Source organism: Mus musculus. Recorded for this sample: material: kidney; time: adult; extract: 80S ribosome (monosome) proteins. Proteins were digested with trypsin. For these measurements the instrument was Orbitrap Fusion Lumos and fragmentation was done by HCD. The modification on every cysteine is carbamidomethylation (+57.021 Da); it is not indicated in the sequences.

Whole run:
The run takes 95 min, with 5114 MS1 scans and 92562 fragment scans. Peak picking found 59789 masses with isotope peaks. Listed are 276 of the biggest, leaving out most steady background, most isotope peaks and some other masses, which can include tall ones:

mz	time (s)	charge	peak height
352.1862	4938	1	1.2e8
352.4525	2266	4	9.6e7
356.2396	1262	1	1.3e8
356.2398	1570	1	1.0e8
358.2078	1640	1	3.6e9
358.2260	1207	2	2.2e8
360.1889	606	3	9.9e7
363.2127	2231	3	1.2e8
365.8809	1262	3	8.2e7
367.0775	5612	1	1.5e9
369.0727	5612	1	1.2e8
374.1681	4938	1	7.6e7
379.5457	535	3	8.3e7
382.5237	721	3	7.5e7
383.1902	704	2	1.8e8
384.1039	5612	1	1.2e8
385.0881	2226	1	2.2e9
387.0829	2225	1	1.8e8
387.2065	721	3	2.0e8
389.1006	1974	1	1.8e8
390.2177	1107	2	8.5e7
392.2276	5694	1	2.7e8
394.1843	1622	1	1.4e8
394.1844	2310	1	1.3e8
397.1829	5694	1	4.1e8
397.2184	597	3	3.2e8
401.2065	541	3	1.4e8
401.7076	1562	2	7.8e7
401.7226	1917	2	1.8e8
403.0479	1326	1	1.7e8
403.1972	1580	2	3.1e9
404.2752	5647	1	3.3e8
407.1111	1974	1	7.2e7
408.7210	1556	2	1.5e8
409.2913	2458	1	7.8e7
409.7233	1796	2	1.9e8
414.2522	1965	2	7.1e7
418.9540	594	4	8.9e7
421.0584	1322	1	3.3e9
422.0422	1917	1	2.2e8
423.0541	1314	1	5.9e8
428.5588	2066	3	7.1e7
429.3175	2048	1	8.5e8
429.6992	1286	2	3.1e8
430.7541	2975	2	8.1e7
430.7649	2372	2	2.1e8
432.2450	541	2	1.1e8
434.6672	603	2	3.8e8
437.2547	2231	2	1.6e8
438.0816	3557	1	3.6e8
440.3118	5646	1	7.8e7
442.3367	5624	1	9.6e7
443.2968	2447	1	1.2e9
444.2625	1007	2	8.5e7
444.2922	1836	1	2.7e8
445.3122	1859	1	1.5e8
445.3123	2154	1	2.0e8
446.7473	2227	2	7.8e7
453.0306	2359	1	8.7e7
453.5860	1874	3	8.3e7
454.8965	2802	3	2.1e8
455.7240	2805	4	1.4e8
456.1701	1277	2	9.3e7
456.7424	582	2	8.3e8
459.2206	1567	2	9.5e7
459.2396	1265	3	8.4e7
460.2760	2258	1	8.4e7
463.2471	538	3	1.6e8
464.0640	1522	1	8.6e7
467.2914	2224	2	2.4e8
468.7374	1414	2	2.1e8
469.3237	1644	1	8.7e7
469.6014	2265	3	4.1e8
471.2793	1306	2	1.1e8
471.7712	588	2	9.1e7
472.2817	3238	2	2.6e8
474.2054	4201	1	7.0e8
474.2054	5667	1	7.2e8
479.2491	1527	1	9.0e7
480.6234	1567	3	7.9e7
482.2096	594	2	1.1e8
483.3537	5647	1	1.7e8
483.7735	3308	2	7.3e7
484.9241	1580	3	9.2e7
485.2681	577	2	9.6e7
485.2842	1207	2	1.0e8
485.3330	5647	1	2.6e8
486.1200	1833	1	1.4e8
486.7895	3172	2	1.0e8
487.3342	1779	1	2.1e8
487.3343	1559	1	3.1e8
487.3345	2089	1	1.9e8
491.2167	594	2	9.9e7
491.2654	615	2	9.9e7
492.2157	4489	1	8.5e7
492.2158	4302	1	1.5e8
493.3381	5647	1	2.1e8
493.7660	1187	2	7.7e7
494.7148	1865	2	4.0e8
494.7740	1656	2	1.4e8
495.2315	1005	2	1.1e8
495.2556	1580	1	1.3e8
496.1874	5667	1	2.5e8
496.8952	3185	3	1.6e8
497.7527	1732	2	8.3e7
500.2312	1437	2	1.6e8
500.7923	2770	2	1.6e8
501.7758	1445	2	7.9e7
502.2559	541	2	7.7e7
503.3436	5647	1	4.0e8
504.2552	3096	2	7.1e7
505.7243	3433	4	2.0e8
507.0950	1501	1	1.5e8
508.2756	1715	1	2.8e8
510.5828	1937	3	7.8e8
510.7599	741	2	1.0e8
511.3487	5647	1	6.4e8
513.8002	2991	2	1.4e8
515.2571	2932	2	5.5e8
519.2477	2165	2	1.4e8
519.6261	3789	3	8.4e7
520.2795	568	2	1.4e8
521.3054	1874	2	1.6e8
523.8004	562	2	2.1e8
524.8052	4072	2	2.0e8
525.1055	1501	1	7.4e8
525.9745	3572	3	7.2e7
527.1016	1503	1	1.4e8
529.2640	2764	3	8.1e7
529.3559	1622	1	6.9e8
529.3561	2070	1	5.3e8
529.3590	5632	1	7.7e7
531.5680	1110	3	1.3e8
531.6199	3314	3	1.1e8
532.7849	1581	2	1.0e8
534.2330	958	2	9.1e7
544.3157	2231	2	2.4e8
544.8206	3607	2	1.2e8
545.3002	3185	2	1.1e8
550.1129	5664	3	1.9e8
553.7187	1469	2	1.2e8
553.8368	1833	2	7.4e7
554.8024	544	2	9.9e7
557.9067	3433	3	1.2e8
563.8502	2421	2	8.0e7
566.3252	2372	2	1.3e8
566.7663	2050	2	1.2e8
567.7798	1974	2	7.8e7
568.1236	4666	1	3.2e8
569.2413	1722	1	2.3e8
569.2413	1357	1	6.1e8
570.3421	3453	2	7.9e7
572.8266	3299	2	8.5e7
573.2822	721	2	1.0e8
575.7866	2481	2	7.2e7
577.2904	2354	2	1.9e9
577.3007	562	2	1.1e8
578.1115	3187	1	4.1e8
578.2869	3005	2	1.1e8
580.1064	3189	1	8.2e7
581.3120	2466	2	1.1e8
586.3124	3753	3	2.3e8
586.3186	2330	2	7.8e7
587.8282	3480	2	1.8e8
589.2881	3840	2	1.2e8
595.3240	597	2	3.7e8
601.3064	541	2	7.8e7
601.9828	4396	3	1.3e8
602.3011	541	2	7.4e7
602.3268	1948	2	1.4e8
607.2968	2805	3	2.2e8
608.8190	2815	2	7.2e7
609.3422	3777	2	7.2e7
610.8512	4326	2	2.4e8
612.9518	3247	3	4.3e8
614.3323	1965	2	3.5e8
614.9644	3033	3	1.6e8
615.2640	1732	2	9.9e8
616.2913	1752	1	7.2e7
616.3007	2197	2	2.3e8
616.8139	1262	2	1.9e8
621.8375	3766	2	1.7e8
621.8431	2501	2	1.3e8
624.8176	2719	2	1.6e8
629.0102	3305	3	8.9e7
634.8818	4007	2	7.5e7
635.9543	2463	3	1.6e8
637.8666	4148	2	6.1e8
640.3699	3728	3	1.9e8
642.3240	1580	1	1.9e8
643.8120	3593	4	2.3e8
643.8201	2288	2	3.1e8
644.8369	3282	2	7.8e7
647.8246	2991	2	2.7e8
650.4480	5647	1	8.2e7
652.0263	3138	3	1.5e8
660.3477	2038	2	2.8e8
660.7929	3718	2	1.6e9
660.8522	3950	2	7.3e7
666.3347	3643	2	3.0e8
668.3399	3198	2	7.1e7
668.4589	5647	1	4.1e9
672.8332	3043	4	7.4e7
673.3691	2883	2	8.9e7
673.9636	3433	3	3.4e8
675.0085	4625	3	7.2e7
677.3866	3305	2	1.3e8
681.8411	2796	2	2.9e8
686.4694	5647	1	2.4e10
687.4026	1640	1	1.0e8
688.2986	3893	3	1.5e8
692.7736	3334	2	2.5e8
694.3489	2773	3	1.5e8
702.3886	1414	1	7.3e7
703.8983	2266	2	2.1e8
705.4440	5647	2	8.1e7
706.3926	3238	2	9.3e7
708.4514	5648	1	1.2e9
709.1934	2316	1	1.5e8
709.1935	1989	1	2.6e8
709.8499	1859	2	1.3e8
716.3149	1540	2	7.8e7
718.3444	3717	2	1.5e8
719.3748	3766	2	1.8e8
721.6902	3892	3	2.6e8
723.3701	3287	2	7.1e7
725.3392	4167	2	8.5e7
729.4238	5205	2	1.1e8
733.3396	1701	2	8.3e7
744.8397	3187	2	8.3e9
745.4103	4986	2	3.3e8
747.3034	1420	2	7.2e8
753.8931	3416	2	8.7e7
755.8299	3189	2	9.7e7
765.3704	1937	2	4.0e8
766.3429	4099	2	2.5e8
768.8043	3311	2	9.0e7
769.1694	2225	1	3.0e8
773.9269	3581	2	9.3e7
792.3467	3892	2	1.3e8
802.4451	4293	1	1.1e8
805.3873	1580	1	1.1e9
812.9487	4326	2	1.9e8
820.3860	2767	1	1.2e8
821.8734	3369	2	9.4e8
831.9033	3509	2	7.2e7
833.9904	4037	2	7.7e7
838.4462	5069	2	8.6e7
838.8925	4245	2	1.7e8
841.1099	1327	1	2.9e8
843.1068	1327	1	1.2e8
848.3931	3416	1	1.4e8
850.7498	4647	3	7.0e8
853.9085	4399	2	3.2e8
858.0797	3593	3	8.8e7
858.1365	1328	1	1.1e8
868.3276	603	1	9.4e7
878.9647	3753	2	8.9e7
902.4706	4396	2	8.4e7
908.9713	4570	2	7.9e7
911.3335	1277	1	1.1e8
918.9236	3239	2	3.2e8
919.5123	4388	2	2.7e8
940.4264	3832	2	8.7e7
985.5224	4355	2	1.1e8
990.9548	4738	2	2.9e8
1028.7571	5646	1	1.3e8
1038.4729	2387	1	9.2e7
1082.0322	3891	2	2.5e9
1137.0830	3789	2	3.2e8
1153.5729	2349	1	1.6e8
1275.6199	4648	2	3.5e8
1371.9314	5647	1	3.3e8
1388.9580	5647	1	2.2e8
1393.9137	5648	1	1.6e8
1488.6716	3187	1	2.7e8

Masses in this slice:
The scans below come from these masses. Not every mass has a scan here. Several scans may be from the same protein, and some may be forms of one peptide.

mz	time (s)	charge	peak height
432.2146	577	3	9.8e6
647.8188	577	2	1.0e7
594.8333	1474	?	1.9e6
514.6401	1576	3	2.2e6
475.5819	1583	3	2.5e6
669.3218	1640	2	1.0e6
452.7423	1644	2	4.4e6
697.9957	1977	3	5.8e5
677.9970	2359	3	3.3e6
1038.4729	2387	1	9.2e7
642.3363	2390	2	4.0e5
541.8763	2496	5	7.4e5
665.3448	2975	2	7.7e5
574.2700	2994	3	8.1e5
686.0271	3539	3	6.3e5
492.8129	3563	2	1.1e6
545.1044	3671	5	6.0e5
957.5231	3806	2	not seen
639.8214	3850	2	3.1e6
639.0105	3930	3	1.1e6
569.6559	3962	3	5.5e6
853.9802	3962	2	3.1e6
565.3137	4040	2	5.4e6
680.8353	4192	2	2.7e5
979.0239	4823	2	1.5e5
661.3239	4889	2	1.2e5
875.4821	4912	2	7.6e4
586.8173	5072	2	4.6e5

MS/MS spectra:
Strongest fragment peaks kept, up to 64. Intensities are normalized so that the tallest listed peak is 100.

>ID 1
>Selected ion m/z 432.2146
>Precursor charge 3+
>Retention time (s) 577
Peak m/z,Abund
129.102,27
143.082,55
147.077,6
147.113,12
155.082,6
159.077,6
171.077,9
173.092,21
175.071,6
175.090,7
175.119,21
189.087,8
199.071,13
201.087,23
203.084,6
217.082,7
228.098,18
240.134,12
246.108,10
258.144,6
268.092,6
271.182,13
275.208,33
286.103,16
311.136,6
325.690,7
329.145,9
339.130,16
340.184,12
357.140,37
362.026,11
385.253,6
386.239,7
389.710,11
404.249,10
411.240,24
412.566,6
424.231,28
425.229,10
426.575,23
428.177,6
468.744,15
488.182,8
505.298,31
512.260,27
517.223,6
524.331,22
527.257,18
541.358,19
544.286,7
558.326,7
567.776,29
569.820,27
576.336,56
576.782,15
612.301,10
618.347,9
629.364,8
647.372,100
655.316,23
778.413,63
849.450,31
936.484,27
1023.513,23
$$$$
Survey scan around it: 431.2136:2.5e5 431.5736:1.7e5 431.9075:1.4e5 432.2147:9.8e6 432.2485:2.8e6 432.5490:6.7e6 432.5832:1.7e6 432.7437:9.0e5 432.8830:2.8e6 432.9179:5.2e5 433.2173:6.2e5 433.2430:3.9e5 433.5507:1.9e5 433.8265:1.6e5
Best candidate: AAESSAMAATEKK (confidence 99%)
Protein: NADH dehydrogenase [ubiquinone] 1 alpha subcomplex subunit 7 (Ndufa7, Q9Z1P6)
Peak labels: 129.102 [y1-H2O], 143.082 [b2], 147.077 [int(SS-CO)], 147.113 [y1], 155.082 [int(AT-H2O)], 159.077 [int(SA)], 173.092 [int(AT)], 175.071 [int(SS)], 175.090 [int(AM-CO)], 189.087 [int(ES-CO)], 199.071 [int(ES-H2O)], 201.087 [int(AE)], 203.084 [int(AM)], 217.082 [int(ES)], 228.098 [int(SSA-H2O)], 240.134 [int(EK-H2O)], 246.108 [int(SSA)], 258.144 [int(EK)], 275.208 [y2], 386.239 [y3-H2O], 389.710 [y7++], 404.249 [y3], 425.229 [y8++], 428.177 [b5-H2O], 468.744 [y9++], 505.298 [y4], 512.260 [y10++], 517.223 [b6], 558.326 [y5-H2O], 567.776 [y11-H2O++], 576.336 [y5], 576.782 [y11++], 612.301 [y12++], 629.364 [y6-H2O], 647.372 [y6], 778.413 [y7], 849.450 [y8], 936.484 [y9], 1023.513 [y10]

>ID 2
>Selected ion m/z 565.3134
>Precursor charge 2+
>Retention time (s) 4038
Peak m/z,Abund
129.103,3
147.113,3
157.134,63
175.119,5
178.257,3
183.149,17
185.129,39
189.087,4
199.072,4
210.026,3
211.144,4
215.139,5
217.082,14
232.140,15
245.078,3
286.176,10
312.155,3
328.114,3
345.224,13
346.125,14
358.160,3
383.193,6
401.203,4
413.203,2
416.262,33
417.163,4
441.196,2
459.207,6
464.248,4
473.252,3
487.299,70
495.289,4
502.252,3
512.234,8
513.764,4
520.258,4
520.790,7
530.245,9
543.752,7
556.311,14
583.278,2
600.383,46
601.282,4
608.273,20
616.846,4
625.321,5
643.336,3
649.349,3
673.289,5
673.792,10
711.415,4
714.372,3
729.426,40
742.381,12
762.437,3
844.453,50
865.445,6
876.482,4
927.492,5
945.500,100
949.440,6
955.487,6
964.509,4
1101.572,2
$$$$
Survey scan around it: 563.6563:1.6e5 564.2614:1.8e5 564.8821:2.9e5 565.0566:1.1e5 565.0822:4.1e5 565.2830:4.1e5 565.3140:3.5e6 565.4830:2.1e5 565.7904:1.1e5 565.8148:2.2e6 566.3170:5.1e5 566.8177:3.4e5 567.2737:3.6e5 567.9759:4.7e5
Best candidate: ALTDELAALGR (confidence 99%)
Protein: Estradiol 17-beta-dehydrogenase 11 (Hsd17b11, Q9EQ06)
Peak labels: 157.134 [a2], 175.119 [y1], 185.129 [b2], 189.087 [int(TD-CO)], 199.072 [int(TD-H2O)], 215.139 [int(LT)], 217.082 [int(TD)], 232.140 [y2], 245.078 [int(DE)], 286.176 [b3], 328.114 [int(TDE-H2O)], 345.224 [y3], 346.125 [int(TDE)], 358.160 [int(DEL)], 383.193 [b4-H2O], 401.203 [b4], 416.262 [y4], 459.207 [int(LTDE)], 464.248 [y9-H2O++], 473.252 [y9++], 487.299 [y5], 502.252 [a5], 512.234 [b5-H2O], 520.790 [y10-H2O++], 530.245 [b5], 556.311 [prec-H2O++], 600.383 [y6], 625.321 [b6-H2O], 643.336 [b6], 711.415 [y7-H2O], 714.372 [b7], 729.426 [y7], 844.453 [y8], 927.492 [y9-H2O], 945.500 [y9]

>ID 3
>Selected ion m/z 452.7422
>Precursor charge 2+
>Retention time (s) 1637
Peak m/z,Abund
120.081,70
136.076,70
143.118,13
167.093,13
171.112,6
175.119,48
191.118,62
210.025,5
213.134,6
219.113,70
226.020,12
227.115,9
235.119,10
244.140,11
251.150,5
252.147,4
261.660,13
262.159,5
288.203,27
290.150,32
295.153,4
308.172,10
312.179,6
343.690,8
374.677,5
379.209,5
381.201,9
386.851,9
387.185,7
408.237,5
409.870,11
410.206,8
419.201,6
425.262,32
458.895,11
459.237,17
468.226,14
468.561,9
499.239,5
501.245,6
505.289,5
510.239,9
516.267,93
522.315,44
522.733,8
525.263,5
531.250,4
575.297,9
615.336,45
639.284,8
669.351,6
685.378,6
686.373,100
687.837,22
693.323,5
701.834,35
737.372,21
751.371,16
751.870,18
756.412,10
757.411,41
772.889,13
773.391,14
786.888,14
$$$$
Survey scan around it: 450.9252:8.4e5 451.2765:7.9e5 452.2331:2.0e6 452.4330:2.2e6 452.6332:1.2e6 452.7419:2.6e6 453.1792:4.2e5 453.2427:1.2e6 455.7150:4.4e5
Best candidate: FAAVGFHR (confidence 99%)
Protein: Estradiol 17-beta-dehydrogenase 11 (Hsd17b11, Q9EQ06) (or a close relative)
Peak labels: 120.081 [Imm-F], 143.118 [int(AV-CO)], 171.112 [int(AV)], 175.119 [y1], 191.118 [a2], 219.113 [b2], 290.150 [b3], 295.153 [y2-NH3], 308.172 [y5++], 312.179 [y2], 343.690 [y6++], 379.209 [y7++], 499.239 [y4-NH3], 516.267 [y4], 575.297 [b6-H2O], 615.336 [y5], 669.351 [y6-NH3], 686.373 [y6], 757.411 [y7]
Likely interfering peptide: SRHEEHERPPFVAYPHLR (5+, m/z 452.23): 244.140 [b2], 288.203 [y2], 381.201 [b3], 425.262 [y3], 510.239 [b4], 522.315 [y4], 639.284 [b5], 685.378 [y5], 756.412 [y6]

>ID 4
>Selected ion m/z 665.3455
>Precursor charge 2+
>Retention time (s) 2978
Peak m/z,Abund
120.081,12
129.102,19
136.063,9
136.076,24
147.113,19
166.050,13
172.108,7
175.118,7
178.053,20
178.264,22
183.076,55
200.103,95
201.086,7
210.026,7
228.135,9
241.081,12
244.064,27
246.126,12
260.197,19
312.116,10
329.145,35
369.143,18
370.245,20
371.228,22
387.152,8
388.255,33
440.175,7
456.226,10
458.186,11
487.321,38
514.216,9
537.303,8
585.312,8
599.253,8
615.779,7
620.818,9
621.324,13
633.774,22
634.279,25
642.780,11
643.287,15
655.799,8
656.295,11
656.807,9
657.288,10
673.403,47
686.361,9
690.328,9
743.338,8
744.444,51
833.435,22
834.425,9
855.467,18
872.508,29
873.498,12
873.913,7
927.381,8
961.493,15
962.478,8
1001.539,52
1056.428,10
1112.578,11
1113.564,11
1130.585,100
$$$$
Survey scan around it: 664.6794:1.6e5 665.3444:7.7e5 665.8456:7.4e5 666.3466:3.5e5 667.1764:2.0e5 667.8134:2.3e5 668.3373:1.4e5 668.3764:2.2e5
Best candidate: AQEEQAWVQLK (confidence 99%)
Protein: Small ribosomal subunit protein mS26 (Mrps26, Q80ZS3)
Peak labels: 129.102 [y1-H2O], 147.113 [y1], 172.108 [a2], 183.076 [b2-NH3], 200.103 [b2], 228.135 [int(VQ)], 260.197 [y2], 312.116 [b3-NH3], 329.145 [b3], 369.143 [int(QEE-H2O)], 370.245 [y3-H2O], 371.228 [y3-NH3], 387.152 [int(QEE)], 388.255 [y3], 440.175 [b4-H2O], 458.186 [b4], 487.321 [y4], 620.818 [y10-H2O++], 621.324 [y10-H2O++ 13C], 657.288 [b6], 673.403 [y5], 744.444 [y6], 855.467 [y7-NH3], 1001.539 [y8], 1112.578 [y9-H2O], 1113.564 [y9-NH3], 1130.585 [y9]

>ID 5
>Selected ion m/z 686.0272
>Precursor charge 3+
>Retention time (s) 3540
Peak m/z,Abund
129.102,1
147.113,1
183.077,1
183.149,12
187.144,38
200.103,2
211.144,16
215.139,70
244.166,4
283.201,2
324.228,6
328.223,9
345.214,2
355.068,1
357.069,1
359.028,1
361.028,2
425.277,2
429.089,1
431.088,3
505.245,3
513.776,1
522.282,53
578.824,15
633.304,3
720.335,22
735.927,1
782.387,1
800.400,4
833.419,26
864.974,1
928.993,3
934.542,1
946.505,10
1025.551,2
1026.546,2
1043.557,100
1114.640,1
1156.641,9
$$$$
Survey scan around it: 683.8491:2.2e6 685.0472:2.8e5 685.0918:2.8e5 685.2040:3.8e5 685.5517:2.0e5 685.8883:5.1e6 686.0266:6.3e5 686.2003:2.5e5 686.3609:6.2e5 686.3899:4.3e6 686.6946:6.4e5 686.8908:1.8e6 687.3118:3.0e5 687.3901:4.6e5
Relative to scan 4, the neutral mass is about 726.38 Da heavier. Recurring here: that scan's b2 and y1. Moved by the same mass: that scan's y3 to 1114.640 (y9 here).
Best candidate: AQEEQAWVQLKEQEVLK (confidence 90%)
Protein: Small ribosomal subunit protein mS26 (Mrps26, Q80ZS3)
Peak labels: 129.102 [y1-H2O], 147.113 [y1], 183.077 [b2-NH3], 200.103 [b2], 735.927 [y12++], 928.993 [y15++], 1114.640 [y9]
Likely interfering peptide: TIIPLISQCTPK (2+, m/z 685.89): 215.139 [b2], 244.166 [y2], 328.223 [b3], 345.214 [y3], 425.277 [b4], 505.245 [y4], 633.304 [y5], 720.335 [y6], 833.419 [y7], 946.505 [y8], 1043.557 [y9], 1156.641 [y10]

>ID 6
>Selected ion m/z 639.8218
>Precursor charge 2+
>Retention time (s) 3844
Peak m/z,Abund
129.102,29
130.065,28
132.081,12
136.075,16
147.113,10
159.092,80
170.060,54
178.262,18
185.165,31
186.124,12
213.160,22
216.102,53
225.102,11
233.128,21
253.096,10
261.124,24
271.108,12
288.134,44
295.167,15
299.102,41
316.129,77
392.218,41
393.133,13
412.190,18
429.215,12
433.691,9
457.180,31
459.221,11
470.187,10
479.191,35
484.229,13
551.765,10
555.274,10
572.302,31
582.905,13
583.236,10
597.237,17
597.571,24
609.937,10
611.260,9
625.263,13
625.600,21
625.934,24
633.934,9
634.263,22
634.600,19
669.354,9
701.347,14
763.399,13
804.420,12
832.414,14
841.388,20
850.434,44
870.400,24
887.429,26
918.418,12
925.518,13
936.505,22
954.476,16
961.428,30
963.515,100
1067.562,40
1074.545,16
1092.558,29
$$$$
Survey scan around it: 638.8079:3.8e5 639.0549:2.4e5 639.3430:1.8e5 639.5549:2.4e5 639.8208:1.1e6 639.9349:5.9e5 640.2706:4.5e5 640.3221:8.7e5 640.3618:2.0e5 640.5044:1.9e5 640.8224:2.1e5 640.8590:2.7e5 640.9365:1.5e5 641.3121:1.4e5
Best candidate: WELSKDQPYL (confidence 99%)
Protein: NADH dehydrogenase [ubiquinone] 1 alpha subcomplex subunit 7 (Ndufa7, Q9Z1P6)
Peak labels: 136.075 [Imm-Y], 159.092 [Imm-W], 288.134 [a2], 295.167 [y2], 316.129 [b2], 392.218 [y3], 429.215 [b3], 459.221 [int(SKDQ)], 484.229 [b8-NH3++], 763.399 [y6], 832.414 [y7-H2O], 850.434 [y7], 870.400 [b7-NH3], 887.429 [b7], 963.515 [y8], 1074.545 [y9-H2O], 1092.558 [y9]

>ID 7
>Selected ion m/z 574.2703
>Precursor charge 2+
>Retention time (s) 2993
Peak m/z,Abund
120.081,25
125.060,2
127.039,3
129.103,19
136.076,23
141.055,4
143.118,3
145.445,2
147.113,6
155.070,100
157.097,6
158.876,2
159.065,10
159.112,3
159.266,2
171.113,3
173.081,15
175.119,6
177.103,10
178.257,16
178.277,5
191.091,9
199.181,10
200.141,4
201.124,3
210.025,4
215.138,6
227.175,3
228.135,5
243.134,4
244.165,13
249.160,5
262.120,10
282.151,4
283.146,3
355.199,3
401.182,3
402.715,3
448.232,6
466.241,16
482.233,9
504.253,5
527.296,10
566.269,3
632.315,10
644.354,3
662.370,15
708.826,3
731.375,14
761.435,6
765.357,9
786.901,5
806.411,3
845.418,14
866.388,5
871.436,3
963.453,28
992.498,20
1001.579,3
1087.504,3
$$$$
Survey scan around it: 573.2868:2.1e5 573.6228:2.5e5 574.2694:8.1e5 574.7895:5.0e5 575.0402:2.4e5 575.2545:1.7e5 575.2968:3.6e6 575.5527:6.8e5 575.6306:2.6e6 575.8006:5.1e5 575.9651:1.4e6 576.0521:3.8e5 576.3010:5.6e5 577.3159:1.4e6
Best candidate: no peptide assigned

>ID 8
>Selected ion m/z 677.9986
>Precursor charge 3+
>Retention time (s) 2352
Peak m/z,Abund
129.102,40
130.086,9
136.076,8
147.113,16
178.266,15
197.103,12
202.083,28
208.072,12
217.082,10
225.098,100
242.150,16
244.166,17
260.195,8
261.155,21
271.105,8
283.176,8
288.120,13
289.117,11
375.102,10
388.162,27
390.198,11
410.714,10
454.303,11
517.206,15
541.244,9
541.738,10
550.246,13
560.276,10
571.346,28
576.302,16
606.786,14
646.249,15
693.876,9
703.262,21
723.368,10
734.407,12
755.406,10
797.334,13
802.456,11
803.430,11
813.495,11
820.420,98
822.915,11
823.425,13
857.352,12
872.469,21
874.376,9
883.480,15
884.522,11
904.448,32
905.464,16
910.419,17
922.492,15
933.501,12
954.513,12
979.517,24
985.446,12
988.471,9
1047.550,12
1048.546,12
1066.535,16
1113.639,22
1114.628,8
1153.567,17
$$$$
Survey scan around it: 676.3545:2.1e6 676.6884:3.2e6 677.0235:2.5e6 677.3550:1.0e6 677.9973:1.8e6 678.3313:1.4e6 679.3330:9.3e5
Best candidate: SHYEEGPGKNLPFSVENK (confidence 99%)
Protein: Cytochrome c oxidase subunit 7C, mitochondrial (Cox7c, P17665)
Peak labels: 129.102 [y1-H2O], 130.086 [y1-NH3], 136.076 [Imm-Y], 147.113 [y1], 197.103 [a2], 225.098 [b2], 261.155 [y2], 283.176 [int(PGK)], 388.162 [b3], 390.198 [y3], 410.714 [y7++], 517.206 [b4], 541.244 [b10-H2O++], 541.738 [b10-NH3++], 550.246 [b10++], 576.302 [y5], 606.786 [b11++], 646.249 [b5], 693.876 [y13++], 703.262 [b6], 723.368 [y6], 820.420 [y7], 822.915 [y15++], 857.352 [b8], 904.448 [y16++], 933.501 [y8], 985.446 [b9], 1047.550 [y9], 1048.546 [y9 13C]

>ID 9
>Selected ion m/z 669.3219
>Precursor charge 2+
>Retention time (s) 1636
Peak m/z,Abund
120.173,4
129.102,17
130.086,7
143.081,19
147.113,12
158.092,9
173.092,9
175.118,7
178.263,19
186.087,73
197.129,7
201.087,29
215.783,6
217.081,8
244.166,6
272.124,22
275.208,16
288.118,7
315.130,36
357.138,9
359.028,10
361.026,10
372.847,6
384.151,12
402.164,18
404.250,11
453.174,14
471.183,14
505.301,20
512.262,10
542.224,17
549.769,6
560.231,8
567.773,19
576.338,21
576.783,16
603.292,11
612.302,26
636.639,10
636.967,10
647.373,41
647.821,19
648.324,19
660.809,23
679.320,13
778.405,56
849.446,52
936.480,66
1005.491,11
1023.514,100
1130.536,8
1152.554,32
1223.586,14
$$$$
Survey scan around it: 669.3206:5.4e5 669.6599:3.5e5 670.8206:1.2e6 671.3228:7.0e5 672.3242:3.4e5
Relative to scan 1, this peptide measures about 43.01 Da heavier. The peaks in common include that scan's y6, y7, y8, y9, y10, y10++, y11++ and y12++. Moved by the same mass: that scan's b2 to 186.087, b6 to 560.231.
Best candidate: (carb)-AAESSAMAATEKK (confidence 90%)
Protein: NADH dehydrogenase [ubiquinone] 1 alpha subcomplex subunit 7 (Ndufa7, Q9Z1P6)
Peak labels: 129.102 [y1-H2O], 130.086 [y1-NH3], 143.081 [int(AA)], 147.113 [y1], 158.092 [a2], 173.092 [int(AT)], 186.087 [b2], 201.087 [int(AE)], 217.081 [int(ES)], 275.208 [y2], 288.118 [int(AES)], 315.130 [b3], 384.151 [b4-H2O], 402.164 [b4], 404.250 [y3], 471.183 [b5-H2O], 505.301 [y4], 512.262 [y10++], 542.224 [b6-H2O], 560.231 [b6], 567.773 [y11-H2O++], 576.338 [y5], 576.783 [y11++], 603.292 [y12-H2O++], 612.302 [y12++], 647.373 [y6], 660.809 [prec-NH3++], 778.405 [y7], 849.446 [y8], 936.480 [y9], 1005.491 [y10-H2O], 1023.514 [y10], 1152.554 [y11], 1223.586 [y12]

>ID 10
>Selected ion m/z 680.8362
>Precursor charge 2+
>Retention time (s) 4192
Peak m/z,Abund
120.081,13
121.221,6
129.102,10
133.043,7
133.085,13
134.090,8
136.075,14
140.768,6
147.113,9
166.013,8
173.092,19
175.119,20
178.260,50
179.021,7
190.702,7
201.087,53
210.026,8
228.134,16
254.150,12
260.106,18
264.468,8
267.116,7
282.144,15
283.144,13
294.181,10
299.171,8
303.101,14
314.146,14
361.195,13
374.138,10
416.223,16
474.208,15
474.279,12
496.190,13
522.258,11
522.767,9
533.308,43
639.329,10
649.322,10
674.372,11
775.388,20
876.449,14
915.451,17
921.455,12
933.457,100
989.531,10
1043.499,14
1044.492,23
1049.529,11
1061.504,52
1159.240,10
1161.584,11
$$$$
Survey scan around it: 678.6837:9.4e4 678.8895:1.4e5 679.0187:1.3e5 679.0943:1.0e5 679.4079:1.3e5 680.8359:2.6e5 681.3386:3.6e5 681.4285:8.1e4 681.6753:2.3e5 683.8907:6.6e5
Best candidate: EAVQGTWDLWR (confidence 99%)
Protein: Serum amyloid A-4 protein (Saa4, P31532)
Peak labels: 173.092 [a2], 175.119 [y1], 201.087 [b2], 228.134 [int(VQ)], 282.144 [b3-H2O], 299.171 [int(AVQ)], 361.195 [y2], 474.279 [y3], 522.258 [y8-H2O++], 775.388 [y5], 876.449 [y6], 915.451 [y7-H2O], 933.457 [y7], 1043.499 [y8-H2O], 1044.492 [y8-NH3], 1061.504 [y8]

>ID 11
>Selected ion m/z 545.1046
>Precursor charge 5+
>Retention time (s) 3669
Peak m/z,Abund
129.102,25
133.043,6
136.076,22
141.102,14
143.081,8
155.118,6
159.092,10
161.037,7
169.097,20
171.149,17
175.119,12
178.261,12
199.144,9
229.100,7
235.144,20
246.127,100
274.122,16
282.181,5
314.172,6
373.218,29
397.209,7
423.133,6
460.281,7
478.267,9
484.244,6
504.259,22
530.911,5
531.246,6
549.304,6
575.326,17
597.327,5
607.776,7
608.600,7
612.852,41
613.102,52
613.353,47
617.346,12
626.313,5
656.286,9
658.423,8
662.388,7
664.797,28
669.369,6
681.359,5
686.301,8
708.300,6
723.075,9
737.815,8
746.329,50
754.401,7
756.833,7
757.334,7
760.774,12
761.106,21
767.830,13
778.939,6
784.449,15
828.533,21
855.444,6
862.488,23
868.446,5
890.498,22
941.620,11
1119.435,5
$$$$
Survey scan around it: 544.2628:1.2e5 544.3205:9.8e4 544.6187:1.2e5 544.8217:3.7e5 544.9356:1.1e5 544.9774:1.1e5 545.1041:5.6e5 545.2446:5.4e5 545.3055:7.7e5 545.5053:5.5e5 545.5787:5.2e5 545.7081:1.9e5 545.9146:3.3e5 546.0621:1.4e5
Best candidate: CIPALDSLKPANEDQKIGIEIIKR (confidence 90%)
Protein: 60 kDa heat shock protein, mitochondrial (Hspd1, P63038)
Peak labels: 133.043 [a1], 175.119 [y1], 246.127 [a2], 274.122 [b2], 282.181 [int(IPA)], 397.209 [int(PALD)], 484.244 [int(PALDS)], 575.326 [y15+++], 597.327 [int(PALDSL)], 658.423 [y5], 723.075 [y19+++], 760.774 [y20+++], 761.106 [y20+++ 13C], 784.449 [y21+++], 828.533 [y7], 862.488 [y15++], 941.620 [y8]
Likely interfering peptide: VVDLLAPYAK (2+, m/z 544.82): 199.144 [b2], 314.172 [b3], 478.267 [y4], 549.304 [y5], 662.388 [y6], 890.498 [y8]

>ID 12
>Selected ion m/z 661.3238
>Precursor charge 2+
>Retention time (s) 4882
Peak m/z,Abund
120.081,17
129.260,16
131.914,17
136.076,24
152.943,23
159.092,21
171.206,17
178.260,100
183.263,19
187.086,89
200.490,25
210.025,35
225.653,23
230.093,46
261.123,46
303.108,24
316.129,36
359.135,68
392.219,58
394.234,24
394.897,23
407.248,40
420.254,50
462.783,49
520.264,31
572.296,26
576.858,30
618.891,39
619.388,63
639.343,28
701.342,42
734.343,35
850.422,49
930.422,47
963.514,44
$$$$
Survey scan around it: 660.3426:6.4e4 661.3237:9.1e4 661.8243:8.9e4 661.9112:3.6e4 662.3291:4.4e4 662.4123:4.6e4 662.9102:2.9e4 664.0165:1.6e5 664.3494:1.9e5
Best candidate: (carb)-WELSKDQPYL (confidence 40%)
Protein: NADH dehydrogenase [ubiquinone] 1 alpha subcomplex subunit 7 (Ndufa7, Q9Z1P6), if the peptide is right
Peak labels: 136.076 [Imm-Y], 159.092 [Imm-W], 230.093 [b1], 359.135 [b2], 392.219 [y3], 963.514 [y8]

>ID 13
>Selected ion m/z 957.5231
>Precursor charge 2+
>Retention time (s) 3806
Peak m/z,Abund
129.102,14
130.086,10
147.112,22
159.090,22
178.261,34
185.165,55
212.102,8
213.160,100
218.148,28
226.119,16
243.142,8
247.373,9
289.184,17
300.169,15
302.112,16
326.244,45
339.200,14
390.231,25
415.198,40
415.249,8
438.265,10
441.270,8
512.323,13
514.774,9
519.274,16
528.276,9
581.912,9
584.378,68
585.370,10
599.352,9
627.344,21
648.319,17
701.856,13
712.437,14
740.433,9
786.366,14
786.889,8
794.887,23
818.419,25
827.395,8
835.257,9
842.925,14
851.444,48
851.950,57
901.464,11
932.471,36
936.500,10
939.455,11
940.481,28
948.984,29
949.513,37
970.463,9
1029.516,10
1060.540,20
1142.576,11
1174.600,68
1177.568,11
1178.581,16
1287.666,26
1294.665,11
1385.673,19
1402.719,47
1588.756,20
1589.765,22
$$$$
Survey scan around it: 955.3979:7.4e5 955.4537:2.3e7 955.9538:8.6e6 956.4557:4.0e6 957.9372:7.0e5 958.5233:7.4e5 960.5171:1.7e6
Best candidate: LVLWDINKNGIEETAAK (confidence 99%)
Protein: Estradiol 17-beta-dehydrogenase 11 (Hsd17b11, Q9EQ06)
Peak labels: 129.102 [y1-H2O], 130.086 [y1-NH3], 147.112 [y1], 159.090 [Imm-W], 185.165 [a2], 213.160 [b2], 218.148 [y2], 243.142 [int(NK)], 289.184 [y3], 300.169 [int(LW)], 302.112 [int(WD)], 326.244 [b3], 390.231 [y4], 415.198 [int(LWD)], 512.323 [b4], 519.274 [y5], 528.276 [int(LWDI)], 599.352 [a5], 627.344 [b5], 648.319 [y6], 701.856 [y13++], 712.437 [a6], 740.433 [b6], 794.887 [y14++], 818.419 [y8], 842.925 [y15-NH3++], 851.444 [y15++], 851.950 [y15++ 13C], 932.471 [y9], 948.984 [prec-NH3++], 1060.540 [y10], 1174.600 [y11], 1287.666 [y12], 1385.673 [y13-NH3], 1402.719 [y13]

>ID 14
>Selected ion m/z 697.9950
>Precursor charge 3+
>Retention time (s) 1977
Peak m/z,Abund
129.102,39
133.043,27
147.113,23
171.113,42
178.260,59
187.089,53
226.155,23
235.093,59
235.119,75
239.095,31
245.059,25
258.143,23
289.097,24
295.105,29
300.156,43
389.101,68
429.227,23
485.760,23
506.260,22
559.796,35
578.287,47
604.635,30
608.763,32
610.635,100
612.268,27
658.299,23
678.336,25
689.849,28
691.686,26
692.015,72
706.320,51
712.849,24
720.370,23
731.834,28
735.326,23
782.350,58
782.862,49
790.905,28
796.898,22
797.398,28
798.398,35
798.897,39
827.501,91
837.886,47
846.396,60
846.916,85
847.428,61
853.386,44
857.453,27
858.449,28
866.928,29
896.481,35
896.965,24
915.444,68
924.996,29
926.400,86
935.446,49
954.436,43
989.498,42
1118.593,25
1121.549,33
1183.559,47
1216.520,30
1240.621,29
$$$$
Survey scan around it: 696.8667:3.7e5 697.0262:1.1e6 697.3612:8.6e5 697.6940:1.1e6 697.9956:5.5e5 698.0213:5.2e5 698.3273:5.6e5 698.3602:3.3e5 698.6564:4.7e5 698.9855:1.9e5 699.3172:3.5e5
Best candidate: MMPHANKVTQTFGENMQK (confidence 90%)
Protein: Apolipoprotein A-IV (Apoa4, P06728)
Peak labels: 129.102 [y1-H2O], 147.113 [y1], 235.093 [a2], 258.143 [y2-NH3], 578.287 [y15+++], 610.635 [y16+++], 706.320 [y6], 798.398 [y14++], 798.897 [y14++ 13C], 853.386 [y7], 866.928 [y15++], 915.444 [y16++], 954.436 [y8], 1183.559 [y10]

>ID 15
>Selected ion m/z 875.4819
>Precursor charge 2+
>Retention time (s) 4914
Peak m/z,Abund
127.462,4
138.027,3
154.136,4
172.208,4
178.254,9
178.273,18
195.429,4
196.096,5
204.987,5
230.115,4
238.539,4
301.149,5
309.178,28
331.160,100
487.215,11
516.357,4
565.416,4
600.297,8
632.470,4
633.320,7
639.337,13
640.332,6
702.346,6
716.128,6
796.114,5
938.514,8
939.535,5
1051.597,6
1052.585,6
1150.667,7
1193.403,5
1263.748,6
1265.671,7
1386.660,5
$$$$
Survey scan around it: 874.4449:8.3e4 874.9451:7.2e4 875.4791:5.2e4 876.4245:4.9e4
Best candidate: (carb)-SVAGEIVLITGAGHGIGR (confidence 40%)
Protein: Estradiol 17-beta-dehydrogenase 11 (Hsd17b11, Q9EQ06), if the peptide is right
Peak labels: 230.115 [b2], 301.149 [b3], 487.215 [b5], 600.297 [b6], 938.514 [y10], 1051.597 [y11], 1150.667 [y12], 1263.748 [y13]

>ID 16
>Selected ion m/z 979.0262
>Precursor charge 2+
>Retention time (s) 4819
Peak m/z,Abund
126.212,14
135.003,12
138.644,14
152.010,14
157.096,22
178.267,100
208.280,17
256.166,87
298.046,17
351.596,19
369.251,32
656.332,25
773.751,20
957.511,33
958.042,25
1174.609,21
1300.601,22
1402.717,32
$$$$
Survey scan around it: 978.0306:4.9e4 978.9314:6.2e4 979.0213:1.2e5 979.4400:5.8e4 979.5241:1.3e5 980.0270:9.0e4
Best candidate: (carb)-LVLWDINKNGIEETAAK (confidence 35%)
Protein: Estradiol 17-beta-dehydrogenase 11 (Hsd17b11, Q9EQ06), if the peptide is right
Peak labels: 157.096 [b1], 256.166 [b2], 369.251 [b3], 1174.609 [y11], 1402.717 [y13]

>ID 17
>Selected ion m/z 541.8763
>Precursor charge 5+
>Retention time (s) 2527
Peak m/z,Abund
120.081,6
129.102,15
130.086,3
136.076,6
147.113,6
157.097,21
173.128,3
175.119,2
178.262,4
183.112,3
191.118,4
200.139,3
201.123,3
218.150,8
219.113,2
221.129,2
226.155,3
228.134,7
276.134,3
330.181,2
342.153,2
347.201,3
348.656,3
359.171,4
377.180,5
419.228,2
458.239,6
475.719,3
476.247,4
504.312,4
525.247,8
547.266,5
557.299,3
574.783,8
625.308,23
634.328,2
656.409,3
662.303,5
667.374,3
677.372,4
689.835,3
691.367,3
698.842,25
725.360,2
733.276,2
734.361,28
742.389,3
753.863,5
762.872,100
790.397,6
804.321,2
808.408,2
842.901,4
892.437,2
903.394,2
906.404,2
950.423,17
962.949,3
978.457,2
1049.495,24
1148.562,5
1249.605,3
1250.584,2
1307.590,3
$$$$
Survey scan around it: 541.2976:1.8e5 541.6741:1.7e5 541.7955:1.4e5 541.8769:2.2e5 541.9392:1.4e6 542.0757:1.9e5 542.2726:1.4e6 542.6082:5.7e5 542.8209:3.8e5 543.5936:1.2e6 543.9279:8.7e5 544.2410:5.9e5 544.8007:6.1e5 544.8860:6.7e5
Best candidate: LGAQAHPFVVDCSQREEIYSAAKK at M+1 (confidence 90%)
Protein: Estradiol 17-beta-dehydrogenase 11 (Hsd17b11, Q9EQ06)
Peak labels: 120.081 [Imm-F], 129.102 [y1-H2O], 130.086 [y1-NH3], 136.076 [Imm-Y], 147.113 [y1], 504.312 [y5], 667.374 [y6], 842.901 [y14++], 892.437 [y15++], 962.949 [b17++]

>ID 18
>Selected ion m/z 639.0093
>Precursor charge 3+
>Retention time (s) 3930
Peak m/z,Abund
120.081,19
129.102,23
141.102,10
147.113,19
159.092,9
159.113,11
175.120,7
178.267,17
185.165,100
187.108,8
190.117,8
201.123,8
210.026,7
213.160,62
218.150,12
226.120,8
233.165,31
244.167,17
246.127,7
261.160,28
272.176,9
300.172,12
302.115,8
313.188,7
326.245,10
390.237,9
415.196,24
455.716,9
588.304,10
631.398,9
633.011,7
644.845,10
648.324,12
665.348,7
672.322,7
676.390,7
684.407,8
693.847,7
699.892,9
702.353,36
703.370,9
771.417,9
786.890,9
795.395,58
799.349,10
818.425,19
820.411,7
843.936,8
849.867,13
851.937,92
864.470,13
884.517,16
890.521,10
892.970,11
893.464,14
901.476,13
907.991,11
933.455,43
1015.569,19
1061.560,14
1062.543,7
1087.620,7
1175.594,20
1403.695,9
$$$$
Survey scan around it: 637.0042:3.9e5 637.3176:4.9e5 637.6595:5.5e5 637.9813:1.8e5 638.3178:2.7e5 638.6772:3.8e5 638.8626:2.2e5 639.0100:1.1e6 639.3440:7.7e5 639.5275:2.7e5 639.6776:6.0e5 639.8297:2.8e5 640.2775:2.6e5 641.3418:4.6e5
Relative to scan 13, the neutral mass is about 0.97 Da heavier. Shared peaks include scan 13's b2, b3, y1, y2, y4, y6 and y8. Shifted by that mass, divided by the ion's charge: that scan's y9 to 933.455, y11 to 1175.594, y13 to 1403.695, y13++ to 702.353, y15++ to 851.937.
Best candidate: LVLWDINKN(deam)GIEETAAK (confidence 99%)
Protein: Estradiol 17-beta-dehydrogenase 11 (Hsd17b11, Q9EQ06)
Peak labels: 129.102 [y1-H2O], 147.113 [y1], 159.092 [Imm-W], 185.165 [a2], 187.108 [y4-NH3++], 201.123 [y2-NH3], 213.160 [b2], 218.150 [y2], 272.176 [int(LW-CO)], 300.172 [int(LW)], 302.115 [int(WD)], 326.245 [b3], 390.237 [y4], 415.196 [int(LWD)], 588.304 [y11++], 633.011 [prec-H2O+++], 644.845 [y12++], 648.324 [y6], 693.847 [y13-NH3++], 702.353 [y13++], 786.890 [y14-NH3++], 795.395 [y14++], 818.425 [y8], 851.937 [y15++], 892.970 [y16-NH3++], 893.464 [y16-NH3++ 13C], 901.476 [y16++], 933.455 [y9], 1061.560 [y10], 1175.594 [y11], 1403.695 [y13]

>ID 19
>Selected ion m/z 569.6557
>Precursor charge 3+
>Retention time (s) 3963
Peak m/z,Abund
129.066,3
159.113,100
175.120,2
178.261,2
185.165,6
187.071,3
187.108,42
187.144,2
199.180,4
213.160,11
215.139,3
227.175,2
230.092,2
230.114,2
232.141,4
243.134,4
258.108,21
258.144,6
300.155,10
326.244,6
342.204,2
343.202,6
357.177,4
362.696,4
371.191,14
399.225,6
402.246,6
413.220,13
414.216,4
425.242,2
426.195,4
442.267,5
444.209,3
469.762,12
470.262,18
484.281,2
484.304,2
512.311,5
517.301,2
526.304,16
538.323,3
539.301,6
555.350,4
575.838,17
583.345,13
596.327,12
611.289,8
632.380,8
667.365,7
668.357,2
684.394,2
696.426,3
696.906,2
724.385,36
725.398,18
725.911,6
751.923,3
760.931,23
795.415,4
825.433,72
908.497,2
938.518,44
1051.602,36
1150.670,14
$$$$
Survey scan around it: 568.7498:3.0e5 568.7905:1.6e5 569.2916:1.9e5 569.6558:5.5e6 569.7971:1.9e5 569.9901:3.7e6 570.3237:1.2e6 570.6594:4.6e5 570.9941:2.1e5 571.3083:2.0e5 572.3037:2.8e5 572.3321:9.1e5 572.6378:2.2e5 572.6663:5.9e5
Best candidate: SVAGEIVLITGAGHGIGR (confidence 99%)
Protein: Estradiol 17-beta-dehydrogenase 11 (Hsd17b11, Q9EQ06)
Peak labels: 129.066 [int(AG)], 159.113 [a2], 175.120 [y1], 185.165 [int(IV-CO)], 187.071 [int(GE)], 187.108 [b2], 187.144 [int(IT-CO)], 199.180 [int(LI-CO)], 213.160 [int(IV)], 215.139 [int(IT)], 227.175 [int(LI)], 230.114 [int(TGA)], 232.141 [y2], 243.134 [int(EI)], 258.108 [int(AGE)], 258.144 [b3], 300.155 [int(GEI)], 326.244 [int(IVL)], 342.204 [int(EIV)], 357.177 [int(VAGE)], 362.696 [y8++], 371.191 [int(AGEI)], 399.225 [int(GEIV)], 402.246 [y4], 413.220 [y9++], 426.195 [b5-H2O], 444.209 [b5], 469.762 [y10++], 517.301 [y11-H2O++], 526.304 [y11++], 539.301 [y5], 575.838 [y12++], 596.327 [y6], 632.380 [y13++], 667.365 [y7], 696.906 [y14++], 724.385 [y8], 751.923 [y16-H2O++], 760.931 [y16++], 825.433 [y9], 938.518 [y10], 1051.602 [y11], 1150.670 [y12]

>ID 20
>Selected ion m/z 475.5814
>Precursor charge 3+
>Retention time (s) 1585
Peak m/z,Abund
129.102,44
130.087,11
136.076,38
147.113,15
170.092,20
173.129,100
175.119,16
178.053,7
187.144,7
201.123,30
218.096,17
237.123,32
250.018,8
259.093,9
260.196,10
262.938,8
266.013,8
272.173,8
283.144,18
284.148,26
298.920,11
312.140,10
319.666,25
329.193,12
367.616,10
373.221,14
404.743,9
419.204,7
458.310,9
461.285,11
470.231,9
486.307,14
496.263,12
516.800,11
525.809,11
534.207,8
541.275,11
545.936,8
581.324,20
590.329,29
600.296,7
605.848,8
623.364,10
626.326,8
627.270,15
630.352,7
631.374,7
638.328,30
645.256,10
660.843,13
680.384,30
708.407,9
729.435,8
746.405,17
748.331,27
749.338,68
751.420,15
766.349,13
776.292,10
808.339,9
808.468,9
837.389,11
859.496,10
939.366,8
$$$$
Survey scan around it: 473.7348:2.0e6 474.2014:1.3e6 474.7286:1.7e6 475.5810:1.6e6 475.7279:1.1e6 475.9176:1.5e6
Best candidate: NMEELKGHLTPR (confidence 99%)
Protein: Apolipoprotein A-IV (Apoa4, P06728)
Peak labels: 175.119 [y1], 218.096 [a2], 272.173 [y2], 373.221 [y3], 404.743 [y7++], 461.285 [y8++], 486.307 [y4], 516.800 [y9-H2O++], 525.809 [y9++], 581.324 [y10-H2O++], 590.329 [y10++], 623.364 [y5], 680.384 [y6]

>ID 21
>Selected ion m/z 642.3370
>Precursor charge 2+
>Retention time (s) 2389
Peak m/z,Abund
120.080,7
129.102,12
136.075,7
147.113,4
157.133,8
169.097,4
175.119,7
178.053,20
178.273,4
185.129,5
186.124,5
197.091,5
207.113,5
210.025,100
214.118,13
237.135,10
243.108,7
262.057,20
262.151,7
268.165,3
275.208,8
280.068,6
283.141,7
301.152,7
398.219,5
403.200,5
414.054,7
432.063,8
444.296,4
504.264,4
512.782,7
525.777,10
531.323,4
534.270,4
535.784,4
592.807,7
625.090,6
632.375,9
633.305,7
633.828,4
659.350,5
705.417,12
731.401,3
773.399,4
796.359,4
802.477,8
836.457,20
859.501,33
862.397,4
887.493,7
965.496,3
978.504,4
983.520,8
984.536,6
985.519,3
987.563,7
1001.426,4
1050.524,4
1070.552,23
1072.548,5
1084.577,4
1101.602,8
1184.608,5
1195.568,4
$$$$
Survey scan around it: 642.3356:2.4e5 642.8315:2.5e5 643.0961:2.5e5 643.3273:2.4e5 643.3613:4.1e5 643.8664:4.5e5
Best candidate: VNSFMSTLEKK (confidence 99%)
Protein: Apolipoprotein A-IV (Apoa4, P06728)
Peak labels: 120.080 [Imm-F], 129.102 [y1-H2O], 147.113 [y1], 186.124 [a2], 197.091 [b2-NH3], 214.118 [b2], 275.208 [y2], 283.141 [b3-H2O], 301.152 [b3], 535.784 [y9++], 592.807 [y10++], 633.828 [prec-NH3++], 705.417 [y6], 836.457 [y7], 862.397 [b8-H2O], 965.496 [y8-H2O], 983.520 [y8], 1070.552 [y9], 1184.608 [y10]

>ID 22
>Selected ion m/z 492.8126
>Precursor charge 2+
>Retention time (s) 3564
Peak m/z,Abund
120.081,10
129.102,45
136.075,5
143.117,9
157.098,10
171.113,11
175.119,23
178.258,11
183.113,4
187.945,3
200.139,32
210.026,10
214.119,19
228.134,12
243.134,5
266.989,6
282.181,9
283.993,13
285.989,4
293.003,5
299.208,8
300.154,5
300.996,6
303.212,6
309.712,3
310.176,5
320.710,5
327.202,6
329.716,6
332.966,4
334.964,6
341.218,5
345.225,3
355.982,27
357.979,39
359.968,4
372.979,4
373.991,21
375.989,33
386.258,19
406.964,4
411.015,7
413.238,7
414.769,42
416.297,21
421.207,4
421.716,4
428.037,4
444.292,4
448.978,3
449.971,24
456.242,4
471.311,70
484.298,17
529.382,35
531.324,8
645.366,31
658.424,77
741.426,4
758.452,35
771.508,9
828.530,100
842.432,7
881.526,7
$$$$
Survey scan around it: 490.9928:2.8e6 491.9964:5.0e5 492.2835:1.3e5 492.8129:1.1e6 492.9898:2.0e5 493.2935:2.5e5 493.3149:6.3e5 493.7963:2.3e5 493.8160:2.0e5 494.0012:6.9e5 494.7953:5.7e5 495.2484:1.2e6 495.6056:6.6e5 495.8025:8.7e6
Relative to scan 11, the neutral mass is about 1736.88 Da lighter. Recurring here: scan 11's y1, y5 and y7.
Best candidate: (carb)-IGIEIIKR (confidence 85%)
Protein: 60 kDa heat shock protein, mitochondrial (Hspd1, P63038)
Peak labels: 129.102 [a1], 143.117 [int(GI-CO)], 157.098 [b1], 171.113 [int(GI)], 175.119 [y1], 214.119 [b2], 243.134 [int(IE)], 299.208 [a3], 300.154 [int(GIE)], 303.212 [y2], 320.710 [y5-H2O++], 327.202 [b3], 329.716 [y5++], 386.258 [y6++], 413.238 [int(GIEI)], 414.769 [y7++], 416.297 [y3], 456.242 [b4], 484.298 [prec-NH3++], 529.382 [y4], 658.424 [y5], 771.508 [y6], 828.530 [y7]

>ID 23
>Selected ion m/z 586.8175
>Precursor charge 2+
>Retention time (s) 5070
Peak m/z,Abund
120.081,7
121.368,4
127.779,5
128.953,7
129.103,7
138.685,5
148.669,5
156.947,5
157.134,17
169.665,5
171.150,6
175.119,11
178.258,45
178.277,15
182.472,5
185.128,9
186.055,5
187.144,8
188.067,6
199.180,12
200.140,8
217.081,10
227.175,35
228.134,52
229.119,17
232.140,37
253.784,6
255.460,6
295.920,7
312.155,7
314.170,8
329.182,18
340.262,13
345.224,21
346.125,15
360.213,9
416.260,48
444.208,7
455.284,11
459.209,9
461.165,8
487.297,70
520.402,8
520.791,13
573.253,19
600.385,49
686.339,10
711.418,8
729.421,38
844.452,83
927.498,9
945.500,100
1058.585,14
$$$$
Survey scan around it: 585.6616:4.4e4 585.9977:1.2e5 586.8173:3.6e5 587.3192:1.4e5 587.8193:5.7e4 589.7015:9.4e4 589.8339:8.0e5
Relative to scan 2, the neutral mass is about 43.01 Da heavier. Recurring here: that scan's y2, y3, y4, y5, y6, y7, y8 and y9. Moved by the same mass: that scan's b2 to 228.134, b3 to 329.182, b4 to 444.208, b5 to 573.253, b6 to 686.339.
Best candidate: (carb)-ALTDELAALGR (confidence 90%)
Protein: Estradiol 17-beta-dehydrogenase 11 (Hsd17b11, Q9EQ06)
Peak labels: 157.134 [int(LA-CO)], 175.119 [y1], 185.128 [int(LA)], 200.140 [a2], 217.081 [int(TD)], 228.134 [b2], 232.140 [y2], 314.170 [int(ELA)], 329.182 [b3], 345.224 [y3], 346.125 [int(TDE)], 416.260 [y4], 444.208 [b4], 459.209 [int(LTDE)], 487.297 [y5], 520.791 [y10-H2O++], 573.253 [b5], 600.385 [y6], 686.339 [b6], 711.418 [y7-H2O], 729.421 [y7], 844.452 [y8], 927.498 [y9-H2O], 945.500 [y9], 1058.585 [y10]

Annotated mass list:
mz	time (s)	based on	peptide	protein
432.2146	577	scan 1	AAESSAMAATEKK	Ndufa7
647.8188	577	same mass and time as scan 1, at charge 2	AAESSAMAATEKK	Ndufa7
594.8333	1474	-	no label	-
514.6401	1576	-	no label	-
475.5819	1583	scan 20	NMEELKGHLTPR	Apoa4
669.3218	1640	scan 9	(carb)-AAESSAMAATEKK	Ndufa7
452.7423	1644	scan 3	FAAVGFHR	Hsd17b11 (or a close relative)
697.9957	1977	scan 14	MMPHANKVTQTFGENMQK	Apoa4
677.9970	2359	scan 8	SHYEEGPGKNLPFSVENK	Cox7c
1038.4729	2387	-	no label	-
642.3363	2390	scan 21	VNSFMSTLEKK	Apoa4
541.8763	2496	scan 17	LGAQAHPFVVDCSQREEIYSAAKK at M+1	Hsd17b11
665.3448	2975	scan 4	AQEEQAWVQLK	Mrps26
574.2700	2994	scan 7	no label	-
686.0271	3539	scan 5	AQEEQAWVQLKEQEVLK	Mrps26
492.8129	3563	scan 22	(carb)-IGIEIIKR	Hspd1
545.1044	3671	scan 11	CIPALDSLKPANEDQKIGIEIIKR	Hspd1
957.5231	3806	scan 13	LVLWDINKNGIEETAAK	Hsd17b11
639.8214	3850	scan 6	WELSKDQPYL	Ndufa7
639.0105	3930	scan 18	LVLWDINKN(deam)GIEETAAK	Hsd17b11
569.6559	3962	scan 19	SVAGEIVLITGAGHGIGR	Hsd17b11
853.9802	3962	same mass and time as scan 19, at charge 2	SVAGEIVLITGAGHGIGR	Hsd17b11
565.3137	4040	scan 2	ALTDELAALGR	Hsd17b11
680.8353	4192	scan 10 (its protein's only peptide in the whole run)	EAVQGTWDLWR	Saa4 (rests on one peptide)
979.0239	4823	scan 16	(carb)-LVLWDINKNGIEETAAK (only a guess)	Hsd17b11, if the peptide is right
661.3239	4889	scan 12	(carb)-WELSKDQPYL (only a guess)	Ndufa7, if the peptide is right
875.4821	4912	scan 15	(carb)-SVAGEIVLITGAGHGIGR (only a guess)	Hsd17b11, if the peptide is right
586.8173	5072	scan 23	(carb)-ALTDELAALGR	Hsd17b11

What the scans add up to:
- Scans 1, 6 and 9: 2 peptides of NADH dehydrogenase [ubiquinone] 1 alpha subcomplex subunit 7 (Ndufa7, Q9Z1P6). These scans cover residues 81-93 and 104-113 of its 113 residues. Scan 12 may belong here too.
- Scans 2, 3, 13, 17, 18, 19 and 23: 5 peptides of Estradiol 17-beta-dehydrogenase 11 (Hsd17b11, Q9EQ06). These scans cover residues 33-50, 63-79, 83-106 and 190-208 of its 298 residues. 1 of the peptides could also come from a close relative. Scans 15 and 16 may belong here too.
- Scans 4 and 5: 2 peptides of Small ribosomal subunit protein mS26 (Mrps26, Q80ZS3). These scans cover residues 143-159 of its 200 residues.
- Scans 11 and 22: 2 peptides of 60 kDa heat shock protein, mitochondrial (Hspd1, P63038). These scans cover residues 447-470 of its 573 residues.
- Scans 14, 20 and 21: 3 peptides of Apolipoprotein A-IV (Apoa4, P06728). These scans cover residues 113-130, 193-204 and 351-361 of its 395 residues.